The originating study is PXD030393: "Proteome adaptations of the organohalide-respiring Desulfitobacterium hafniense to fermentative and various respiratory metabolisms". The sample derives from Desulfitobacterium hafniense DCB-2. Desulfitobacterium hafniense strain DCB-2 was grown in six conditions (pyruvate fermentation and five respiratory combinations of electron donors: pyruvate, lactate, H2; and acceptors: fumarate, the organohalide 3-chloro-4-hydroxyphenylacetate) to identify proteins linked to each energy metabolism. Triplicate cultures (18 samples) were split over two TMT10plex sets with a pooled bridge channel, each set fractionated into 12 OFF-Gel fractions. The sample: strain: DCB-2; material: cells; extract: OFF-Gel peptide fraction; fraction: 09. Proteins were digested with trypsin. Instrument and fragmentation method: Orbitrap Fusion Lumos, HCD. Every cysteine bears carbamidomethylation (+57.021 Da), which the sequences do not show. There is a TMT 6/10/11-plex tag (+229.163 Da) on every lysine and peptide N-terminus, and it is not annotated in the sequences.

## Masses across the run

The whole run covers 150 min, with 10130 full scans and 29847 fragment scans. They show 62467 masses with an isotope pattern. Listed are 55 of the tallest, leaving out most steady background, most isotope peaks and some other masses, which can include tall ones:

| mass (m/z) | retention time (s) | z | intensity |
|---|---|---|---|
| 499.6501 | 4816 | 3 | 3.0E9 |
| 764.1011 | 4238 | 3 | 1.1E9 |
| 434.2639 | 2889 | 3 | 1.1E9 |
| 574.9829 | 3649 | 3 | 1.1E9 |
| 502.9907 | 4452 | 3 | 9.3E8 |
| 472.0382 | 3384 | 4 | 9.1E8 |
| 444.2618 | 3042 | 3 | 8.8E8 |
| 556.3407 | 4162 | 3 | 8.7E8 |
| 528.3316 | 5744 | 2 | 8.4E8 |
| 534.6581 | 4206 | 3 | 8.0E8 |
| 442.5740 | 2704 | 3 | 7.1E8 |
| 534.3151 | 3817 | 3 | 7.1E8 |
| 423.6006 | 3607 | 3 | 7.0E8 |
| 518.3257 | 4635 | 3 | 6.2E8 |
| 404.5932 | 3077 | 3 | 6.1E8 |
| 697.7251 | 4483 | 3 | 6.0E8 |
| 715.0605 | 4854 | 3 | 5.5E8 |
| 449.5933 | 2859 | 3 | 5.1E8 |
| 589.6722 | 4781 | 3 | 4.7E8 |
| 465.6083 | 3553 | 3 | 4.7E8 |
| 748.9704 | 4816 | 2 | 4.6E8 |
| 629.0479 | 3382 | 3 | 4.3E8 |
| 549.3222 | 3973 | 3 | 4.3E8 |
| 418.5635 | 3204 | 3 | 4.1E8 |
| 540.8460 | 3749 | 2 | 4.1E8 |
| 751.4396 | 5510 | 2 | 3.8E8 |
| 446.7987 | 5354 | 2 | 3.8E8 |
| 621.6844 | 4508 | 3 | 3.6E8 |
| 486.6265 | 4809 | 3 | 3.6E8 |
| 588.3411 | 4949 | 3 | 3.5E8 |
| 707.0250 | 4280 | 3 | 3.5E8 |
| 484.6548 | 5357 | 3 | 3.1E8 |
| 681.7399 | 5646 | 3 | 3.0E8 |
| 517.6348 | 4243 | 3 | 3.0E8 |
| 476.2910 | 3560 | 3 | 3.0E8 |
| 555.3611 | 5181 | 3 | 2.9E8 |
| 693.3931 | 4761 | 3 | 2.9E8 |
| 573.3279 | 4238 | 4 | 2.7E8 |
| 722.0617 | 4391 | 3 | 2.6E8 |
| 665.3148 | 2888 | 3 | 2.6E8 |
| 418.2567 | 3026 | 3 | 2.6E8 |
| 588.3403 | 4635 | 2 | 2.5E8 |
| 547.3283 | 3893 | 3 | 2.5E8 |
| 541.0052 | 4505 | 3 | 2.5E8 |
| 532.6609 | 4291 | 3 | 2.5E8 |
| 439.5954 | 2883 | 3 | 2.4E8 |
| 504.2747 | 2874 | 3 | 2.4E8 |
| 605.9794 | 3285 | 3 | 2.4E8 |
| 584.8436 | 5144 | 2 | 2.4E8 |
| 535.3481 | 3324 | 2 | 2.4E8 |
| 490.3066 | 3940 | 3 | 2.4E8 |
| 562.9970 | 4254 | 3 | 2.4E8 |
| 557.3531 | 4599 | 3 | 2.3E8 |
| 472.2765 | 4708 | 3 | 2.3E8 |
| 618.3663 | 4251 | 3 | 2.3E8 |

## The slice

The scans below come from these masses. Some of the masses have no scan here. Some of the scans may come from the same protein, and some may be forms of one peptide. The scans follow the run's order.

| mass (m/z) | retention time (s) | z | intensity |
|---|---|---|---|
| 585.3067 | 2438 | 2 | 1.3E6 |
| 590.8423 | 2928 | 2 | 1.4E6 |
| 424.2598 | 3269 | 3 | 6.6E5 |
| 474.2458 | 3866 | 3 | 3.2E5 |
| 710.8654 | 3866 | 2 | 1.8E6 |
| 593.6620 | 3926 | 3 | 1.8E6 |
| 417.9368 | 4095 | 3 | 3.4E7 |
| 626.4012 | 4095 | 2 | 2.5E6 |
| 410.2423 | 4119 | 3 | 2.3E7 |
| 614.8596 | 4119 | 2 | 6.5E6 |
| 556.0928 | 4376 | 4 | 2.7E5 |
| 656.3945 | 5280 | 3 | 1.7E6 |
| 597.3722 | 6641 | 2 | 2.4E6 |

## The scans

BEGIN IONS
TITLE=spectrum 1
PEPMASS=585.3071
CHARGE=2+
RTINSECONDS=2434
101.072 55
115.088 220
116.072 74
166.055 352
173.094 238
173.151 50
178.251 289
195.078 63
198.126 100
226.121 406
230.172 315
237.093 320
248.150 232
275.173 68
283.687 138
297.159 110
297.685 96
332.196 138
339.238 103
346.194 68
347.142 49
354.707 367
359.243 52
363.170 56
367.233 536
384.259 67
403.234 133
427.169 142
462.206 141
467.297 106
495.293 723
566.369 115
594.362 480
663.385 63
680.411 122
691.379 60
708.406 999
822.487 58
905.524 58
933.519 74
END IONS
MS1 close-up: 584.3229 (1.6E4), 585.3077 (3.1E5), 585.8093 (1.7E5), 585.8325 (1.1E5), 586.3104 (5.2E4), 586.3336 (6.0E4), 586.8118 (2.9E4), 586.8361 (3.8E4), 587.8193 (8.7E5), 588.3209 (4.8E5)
Candidates:
1. HQVNPQAM(ox) (0.99)
Protein: DNA-directed DNA polymerase (Dhaf_0061, B8FY25)
Peaks accounted for:
* 708.406 = b4
* 495.293 = b2
* 367.233 = b1
* 594.362 = b3
* 226.121 = PQ internal
* 354.707 = b4^2
* 166.055 = y1
* 237.093 = y2
* 230.172 = cleaved tag
* 173.094 = y2-CH4SO
* 462.206 = y4
* 403.234 = b5^2
* 680.411 = a4
* 566.369 = a3
* 297.159 = PQA internal
* 467.297 = a2
* 339.238 = a1
* 198.126 = PQ-CO internal
* 933.519 = b6
* 346.194 = b4-NH3^2
* 691.379 = b4-NH3
* 905.524 = a6
* 101.072 = Imm-Q
* 347.142 = y3-H2O

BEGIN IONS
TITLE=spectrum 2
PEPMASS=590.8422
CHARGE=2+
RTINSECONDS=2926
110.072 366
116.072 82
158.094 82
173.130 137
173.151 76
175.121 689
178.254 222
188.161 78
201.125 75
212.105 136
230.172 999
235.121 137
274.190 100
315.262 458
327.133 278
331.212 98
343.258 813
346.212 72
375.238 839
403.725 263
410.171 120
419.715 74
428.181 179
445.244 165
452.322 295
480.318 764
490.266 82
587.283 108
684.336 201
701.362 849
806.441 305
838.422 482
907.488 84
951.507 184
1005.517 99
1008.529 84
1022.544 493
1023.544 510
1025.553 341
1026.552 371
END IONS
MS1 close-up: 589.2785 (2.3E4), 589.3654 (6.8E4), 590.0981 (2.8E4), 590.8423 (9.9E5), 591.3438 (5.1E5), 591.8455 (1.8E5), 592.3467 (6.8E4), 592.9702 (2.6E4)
Candidates:
1. LHPNDTVR (0.99)
Protein: tRNA dimethylallyltransferase (miaA, B8FWE4)
Peaks accounted for:
* 230.172 = cleaved tag
* 701.362 = y6
* 375.238 = y3
* 343.258 = b1
* 480.318 = b2
* 175.121 = y1
* 838.422 = y7
* 315.262 = a1
* 110.072 = Imm-H
* 806.441 = b5
* 452.322 = a2
* 327.133 = PND internal
* 403.725 = b5^2
* 684.336 = y6-NH3
* 428.181 = PNDT internal
* 445.244 = b6-H2O^2
* 235.121 = HP internal
* 173.130 = TV-CO internal
* 212.105 = PN internal
* 587.283 = y5-NH3
* 274.190 = y2
* 907.488 = b6
* 490.266 = y4
* 158.094 = y1-NH3
* 201.125 = TV internal
* 419.715 = y7^2
* 346.212 = b4^2

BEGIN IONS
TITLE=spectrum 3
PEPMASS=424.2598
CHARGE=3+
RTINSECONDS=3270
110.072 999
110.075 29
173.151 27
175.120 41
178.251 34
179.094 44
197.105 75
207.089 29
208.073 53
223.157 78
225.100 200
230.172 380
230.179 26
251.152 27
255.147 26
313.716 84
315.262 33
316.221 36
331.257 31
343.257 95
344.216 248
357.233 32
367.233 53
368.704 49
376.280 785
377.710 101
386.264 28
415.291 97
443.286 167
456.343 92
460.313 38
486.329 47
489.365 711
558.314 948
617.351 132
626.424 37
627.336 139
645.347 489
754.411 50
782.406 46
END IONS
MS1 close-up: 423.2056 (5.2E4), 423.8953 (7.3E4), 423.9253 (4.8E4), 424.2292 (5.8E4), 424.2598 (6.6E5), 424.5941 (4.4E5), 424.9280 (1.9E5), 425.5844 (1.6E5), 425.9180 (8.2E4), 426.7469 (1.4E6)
Candidates:
1. NVDSHIK (0.99)
Protein: Stage 0 sporulation protein A homolog (Dhaf_2159, B8FS55)
Peaks accounted for:
* 110.072 = Imm-H
* 558.314 = b3
* 376.280 = y1
* 489.365 = y2
* 645.347 = b4
* 230.172 = cleaved tag
* 344.216 = b1
* 225.100 = SH internal
* 443.286 = b2
* 627.336 = b4-H2O
* 617.351 = a4
* 415.291 = a2
* 313.716 = y3^2
* 223.157 = HI-CO internal
* 197.105 = SH-CO internal
* 754.411 = a5
* 782.406 = b5
* 626.424 = y3
* 316.221 = a1
* 357.233 = y4^2
* 207.089 = SH-H2O internal
* 251.152 = HI internal

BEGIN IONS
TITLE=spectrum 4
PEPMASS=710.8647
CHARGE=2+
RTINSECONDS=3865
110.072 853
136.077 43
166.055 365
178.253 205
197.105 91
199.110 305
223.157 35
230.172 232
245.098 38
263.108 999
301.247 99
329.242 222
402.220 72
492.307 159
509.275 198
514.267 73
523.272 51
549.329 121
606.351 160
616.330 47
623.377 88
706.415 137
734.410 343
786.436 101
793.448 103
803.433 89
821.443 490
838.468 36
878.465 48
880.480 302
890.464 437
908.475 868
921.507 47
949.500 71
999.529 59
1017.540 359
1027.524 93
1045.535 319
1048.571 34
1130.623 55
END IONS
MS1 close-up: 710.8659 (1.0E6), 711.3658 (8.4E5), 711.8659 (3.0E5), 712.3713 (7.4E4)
Candidates:
1. VYGGQSSHIPM(ox) (0.95)
Protein: Protein translocase subunit SecY (secY, B8G1Y6)
Peaks accounted for:
* 263.108 = y2
* 908.475 = b7
* 110.072 = Imm-H
* 821.443 = b6
* 890.464 = b7-H2O
* 166.055 = y1
* 1017.540 = a8
* 734.410 = b5
* 1045.535 = b8
* 199.110 = y2-CH4SO
* 880.480 = a7
* 230.172 = cleaved tag
* 329.242 = b1
* 606.351 = b4
* 492.307 = b2
* 706.415 = a5
* 549.329 = b3
* 793.448 = a6
* 301.247 = a1
* 1027.524 = b8-H2O
* 803.433 = b6-H2O
* 514.267 = b8-H2O^2
* 523.272 = b8^2
* 136.077 = Imm-Y
* 245.098 = y2-H2O

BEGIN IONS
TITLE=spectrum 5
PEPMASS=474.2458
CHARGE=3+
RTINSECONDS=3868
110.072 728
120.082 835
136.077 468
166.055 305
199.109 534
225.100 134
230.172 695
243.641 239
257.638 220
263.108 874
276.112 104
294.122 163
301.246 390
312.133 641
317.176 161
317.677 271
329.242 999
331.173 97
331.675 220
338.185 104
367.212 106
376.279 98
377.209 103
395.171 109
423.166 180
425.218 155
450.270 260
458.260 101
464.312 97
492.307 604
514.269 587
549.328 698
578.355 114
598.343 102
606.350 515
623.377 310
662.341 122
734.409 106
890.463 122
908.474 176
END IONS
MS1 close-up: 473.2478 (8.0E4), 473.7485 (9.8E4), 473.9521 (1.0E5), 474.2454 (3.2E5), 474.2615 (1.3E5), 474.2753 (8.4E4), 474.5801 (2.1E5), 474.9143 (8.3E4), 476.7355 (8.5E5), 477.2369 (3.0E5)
The same neutral mass as scan 4, in a different charge state and at about the same time. Recurring here: scan 4's b1, b2, b3, b4, b5, b7, y1 and y2.
Candidates:
1. VYGGQSSHIPM(ox) (0.98)
Protein: Protein translocase subunit SecY (secY, B8G1Y6)
Peaks accounted for:
* 329.242 = b1
* 263.108 = y2
* 110.072 = Imm-H
* 549.328 = b3
* 230.172 = cleaved tag
* 312.133 = SSH internal
* 492.307 = b2
* 514.269 = b8-H2O^2
* 199.109 = y2-CH4SO
* 606.350 = b4
* 136.077 = Imm-Y
* 301.246 = a1
* 166.055 = y1
* 908.474 = b7
* 294.122 = SSH-H2O internal
* 425.218 = SSHI internal
* 225.100 = SH internal
* 890.463 = b7-H2O
* 578.355 = a4
* 734.409 = b5
* 338.185 = SHI internal
* 464.312 = a2

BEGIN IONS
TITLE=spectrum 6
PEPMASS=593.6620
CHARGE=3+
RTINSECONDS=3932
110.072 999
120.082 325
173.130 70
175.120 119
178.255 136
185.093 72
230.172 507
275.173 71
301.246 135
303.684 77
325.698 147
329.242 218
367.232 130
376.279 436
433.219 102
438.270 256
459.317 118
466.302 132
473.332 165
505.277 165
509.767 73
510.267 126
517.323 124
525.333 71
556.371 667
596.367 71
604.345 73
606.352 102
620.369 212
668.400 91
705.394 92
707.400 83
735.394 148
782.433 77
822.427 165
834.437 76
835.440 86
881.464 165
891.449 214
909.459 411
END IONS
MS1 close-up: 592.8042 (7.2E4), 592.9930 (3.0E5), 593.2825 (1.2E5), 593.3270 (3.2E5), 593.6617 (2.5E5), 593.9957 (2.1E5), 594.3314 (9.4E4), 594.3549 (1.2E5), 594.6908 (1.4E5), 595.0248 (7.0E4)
Candidates:
1. VYGGQ(deam)SSHIPM(ox)K (0.85)
2. VYGGQ(deam)SSHIP(ox)MK (0.15)
The peaks do not settle the modification site.
Protein: Protein translocase subunit SecY (secY, B8G1Y6)
Fragments explained for the leading candidate:
* 110.072 = Imm-H
* 556.371 = y3-CH4SO
* 230.172 = cleaved tag
* 376.279 = y1
* 909.459 = b7
* 329.242 = b1
* 891.449 = b7-H2O
* 620.369 = y3
* 822.427 = b6
* 881.464 = a7
* 735.394 = b5
* 301.246 = a1
* 367.232 = y4^2
* 459.317 = y2-CH4SO
* 606.352 = b4
* 707.400 = a5

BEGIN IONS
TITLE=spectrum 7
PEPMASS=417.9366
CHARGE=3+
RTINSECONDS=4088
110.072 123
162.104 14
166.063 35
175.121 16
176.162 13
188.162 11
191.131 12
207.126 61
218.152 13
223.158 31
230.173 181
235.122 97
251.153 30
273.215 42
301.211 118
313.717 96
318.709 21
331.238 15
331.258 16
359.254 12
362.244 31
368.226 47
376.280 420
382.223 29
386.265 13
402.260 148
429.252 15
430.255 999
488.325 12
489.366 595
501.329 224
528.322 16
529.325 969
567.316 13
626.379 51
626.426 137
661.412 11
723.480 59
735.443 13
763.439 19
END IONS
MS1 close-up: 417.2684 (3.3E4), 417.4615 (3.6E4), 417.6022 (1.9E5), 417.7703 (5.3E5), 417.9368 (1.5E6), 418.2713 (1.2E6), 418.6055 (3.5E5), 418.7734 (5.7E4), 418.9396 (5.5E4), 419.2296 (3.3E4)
Candidates:
1. AEVPHLK (0.99)
Protein: Endonuclease MutS2 (mutS2, B8G0M9)
Peaks accounted for:
* 430.255 = b2
* 529.325 = b3
* 489.366 = y2
* 376.280 = y1
* 501.329 = a3
* 230.173 = cleaved tag
* 402.260 = a2
* 626.426 = y3
* 110.072 = Imm-H
* 301.211 = b1
* 235.122 = PH internal
* 313.717 = y3^2
* 207.126 = PH-CO internal
* 723.480 = y4
* 626.379 = b4
* 273.215 = a1
* 223.158 = HL-CO internal
* 362.244 = y4^2
* 251.153 = HL internal
* 382.223 = b5^2
* 763.439 = b5
* 735.443 = a5
* 359.254 = y1-NH3

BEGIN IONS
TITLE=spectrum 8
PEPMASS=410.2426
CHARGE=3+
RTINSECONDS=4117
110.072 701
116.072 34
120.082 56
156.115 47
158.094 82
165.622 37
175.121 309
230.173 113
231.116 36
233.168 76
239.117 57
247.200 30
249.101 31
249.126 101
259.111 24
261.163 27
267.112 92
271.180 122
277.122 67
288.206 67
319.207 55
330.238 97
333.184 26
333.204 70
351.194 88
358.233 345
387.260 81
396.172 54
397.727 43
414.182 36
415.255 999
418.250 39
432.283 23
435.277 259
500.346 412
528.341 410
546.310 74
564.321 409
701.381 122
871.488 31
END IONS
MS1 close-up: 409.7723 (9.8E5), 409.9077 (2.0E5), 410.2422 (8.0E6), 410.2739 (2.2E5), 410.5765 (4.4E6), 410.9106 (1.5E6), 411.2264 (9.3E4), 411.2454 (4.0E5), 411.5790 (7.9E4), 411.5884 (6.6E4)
Candidates:
1. QGIHEFLR (0.99)
Protein: Endonuclease MutS2 (mutS2, B8G0M9)
Peaks accounted for:
* 415.255 = b2
* 110.072 = Imm-H
* 500.346 = a3
* 528.341 = b3
* 564.321 = y4
* 358.233 = b1
* 175.121 = y1
* 435.277 = y3
* 701.381 = y5
* 271.180 = y2-NH3
* 230.173 = cleaved tag
* 249.126 = EF-CO internal
* 330.238 = a1
* 267.112 = HE internal
* 351.194 = y5^2
* 158.094 = y1-NH3
* 387.260 = a2
* 233.168 = FL-CO internal
* 546.310 = y4-H2O
* 333.204 = b4^2
* 277.122 = EF internal
* 288.206 = y2
* 239.117 = HE-CO internal
* 120.082 = Imm-F
* 396.172 = HEF-H2O internal
* 397.727 = b5^2
* 418.250 = y3-NH3
* 414.182 = HEF internal
* 249.101 = HE-H2O internal
* 871.488 = y7
* 261.163 = FL internal
* 259.111 = EF-H2O internal

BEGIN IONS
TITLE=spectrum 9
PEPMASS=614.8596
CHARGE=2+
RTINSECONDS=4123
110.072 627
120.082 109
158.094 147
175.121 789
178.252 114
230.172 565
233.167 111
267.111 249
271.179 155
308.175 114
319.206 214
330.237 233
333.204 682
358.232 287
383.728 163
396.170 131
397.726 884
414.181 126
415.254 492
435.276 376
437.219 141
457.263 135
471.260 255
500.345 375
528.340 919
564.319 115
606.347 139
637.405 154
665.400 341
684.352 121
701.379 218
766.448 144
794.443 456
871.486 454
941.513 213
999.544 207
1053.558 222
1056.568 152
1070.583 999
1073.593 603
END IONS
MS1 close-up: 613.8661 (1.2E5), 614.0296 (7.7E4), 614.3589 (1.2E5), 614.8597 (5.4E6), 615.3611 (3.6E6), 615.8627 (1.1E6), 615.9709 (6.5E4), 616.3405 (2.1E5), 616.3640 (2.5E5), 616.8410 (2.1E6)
The same neutral mass as scan 8, at another charge and at about the same time. Shared peaks include scan 8's b3, b4^2, b5^2, y1, y3, y4, y5 and y7.
Candidates:
1. QGIHEFLR (0.99)
Protein: Endonuclease MutS2 (mutS2, B8G0M9)
Peaks accounted for:
* 528.340 = b3
* 397.726 = b5^2
* 175.121 = y1
* 333.204 = b4^2
* 110.072 = Imm-H
* 230.172 = cleaved tag
* 415.254 = b2
* 794.443 = b5
* 871.486 = y7
* 435.276 = y3
* 500.345 = a3
* 665.400 = b4
* 358.232 = b1
* 471.260 = b6^2
* 267.111 = HE internal
* 330.237 = a1
* 701.379 = y5
* 941.513 = b6
* 271.179 = y2-NH3
* 637.405 = a4
* 158.094 = y1-NH3
* 766.448 = a5
* 437.219 = GIHE internal
* 606.347 = parent-NH3^2
* 396.170 = HEF-H2O internal
* 414.181 = HEF internal
* 684.352 = y5-NH3
* 564.319 = y4
* 308.175 = GIH internal
* 120.082 = Imm-F

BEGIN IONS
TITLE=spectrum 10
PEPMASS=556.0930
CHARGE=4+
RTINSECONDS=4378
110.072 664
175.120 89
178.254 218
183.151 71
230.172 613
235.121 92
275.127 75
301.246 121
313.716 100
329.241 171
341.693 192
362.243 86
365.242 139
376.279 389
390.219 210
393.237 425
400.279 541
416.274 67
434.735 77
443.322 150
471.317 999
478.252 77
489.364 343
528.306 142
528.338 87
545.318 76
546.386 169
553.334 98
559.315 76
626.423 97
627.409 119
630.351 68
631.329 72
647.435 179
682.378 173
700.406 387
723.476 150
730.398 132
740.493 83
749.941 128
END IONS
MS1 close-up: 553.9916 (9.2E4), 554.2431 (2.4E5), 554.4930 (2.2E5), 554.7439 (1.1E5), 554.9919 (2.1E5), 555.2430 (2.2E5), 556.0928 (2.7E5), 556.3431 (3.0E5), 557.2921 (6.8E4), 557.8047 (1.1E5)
Relative to scan 7, this peptide measures about 969.55 Da heavier. Shared peaks include scan 7's y1, y2, y3, y3^2, y4 and y4^2.
Candidates:
1. QGLQEGKAEVPHLK (0.90)
Protein: Endonuclease MutS2 (mutS2, B8G0M9)
Peaks accounted for:
* 110.072 = Imm-H
* 230.172 = cleaved tag
* 376.279 = y1
* 700.406 = b9^2
* 489.364 = y2
* 723.476 = y4
* 749.941 = b10^2
* 313.716 = y3^2
* 626.423 = y3
* 528.338 = b3
* 362.243 = y4^2

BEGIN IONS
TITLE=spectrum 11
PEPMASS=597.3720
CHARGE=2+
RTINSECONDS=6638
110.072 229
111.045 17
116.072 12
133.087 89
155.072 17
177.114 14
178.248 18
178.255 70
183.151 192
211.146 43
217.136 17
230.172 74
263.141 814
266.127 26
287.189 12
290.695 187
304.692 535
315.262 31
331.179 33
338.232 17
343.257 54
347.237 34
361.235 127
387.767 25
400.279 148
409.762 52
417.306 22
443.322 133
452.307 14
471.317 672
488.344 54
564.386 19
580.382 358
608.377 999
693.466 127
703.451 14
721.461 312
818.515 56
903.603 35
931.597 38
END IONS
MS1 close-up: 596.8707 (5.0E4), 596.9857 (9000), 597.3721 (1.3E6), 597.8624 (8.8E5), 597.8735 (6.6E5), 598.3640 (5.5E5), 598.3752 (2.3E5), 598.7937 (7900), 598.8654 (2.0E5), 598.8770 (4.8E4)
Candidates:
1. IGAHIPIPF (0.99)
Protein: Protein translocase subunit SecY (secY, B8G1Y6)
Peaks accounted for:
* 608.377 = b4
* 263.141 = y2
* 471.317 = b3
* 304.692 = b4^2
* 580.382 = a4
* 721.461 = b5
* 110.072 = Imm-H
* 183.151 = IP-CO internal
* 400.279 = b2
* 443.322 = a3
* 361.235 = b5^2
* 693.466 = a5
* 230.172 = cleaved tag
* 818.515 = b6
* 343.257 = b1
* 409.762 = b6^2
* 211.146 = IP internal
* 931.597 = b7
* 903.603 = a7
* 315.262 = a1
* 266.127 = GAH internal
* 703.451 = b5-H2O

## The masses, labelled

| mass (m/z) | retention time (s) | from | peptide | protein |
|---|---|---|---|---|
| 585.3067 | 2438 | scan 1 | HQVNPQAM(ox) | DNA-directed DNA polymerase (B8FY25) |
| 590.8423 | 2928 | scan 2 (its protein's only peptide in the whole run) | LHPNDTVR | miaA (rests on one peptide) |
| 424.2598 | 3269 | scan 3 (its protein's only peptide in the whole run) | NVDSHIK | Stage 0 sporulation protein A homolog (B8FS55) (rests on one peptide) |
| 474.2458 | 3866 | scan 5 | VYGGQSSHIPM(ox) | secY |
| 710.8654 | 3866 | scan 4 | VYGGQSSHIPM(ox) | secY |
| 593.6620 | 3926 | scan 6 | VYGGQ(deam)SSHIPM(ox)K (site uncertain) | secY |
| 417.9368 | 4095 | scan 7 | AEVPHLK | mutS2 |
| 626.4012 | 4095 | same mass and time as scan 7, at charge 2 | AEVPHLK | mutS2 |
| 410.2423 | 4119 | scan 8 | QGIHEFLR | mutS2 |
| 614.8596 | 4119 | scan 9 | QGIHEFLR | mutS2 |
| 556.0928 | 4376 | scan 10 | QGLQEGKAEVPHLK | mutS2 |
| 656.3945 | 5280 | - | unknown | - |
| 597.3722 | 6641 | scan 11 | IGAHIPIPF | secY |

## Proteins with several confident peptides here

- Scans 4, 5, 6 and 11: 3 peptides of Protein translocase subunit SecY (secY, B8G1Y6). These scans cover residues 31-39 and 249-260 of its 429 residues.
- Scans 7, 8, 9 and 10: 3 peptides of Endonuclease MutS2 (mutS2, B8G0M9). These scans cover residues 106-119 and 756-763 of its 789 residues.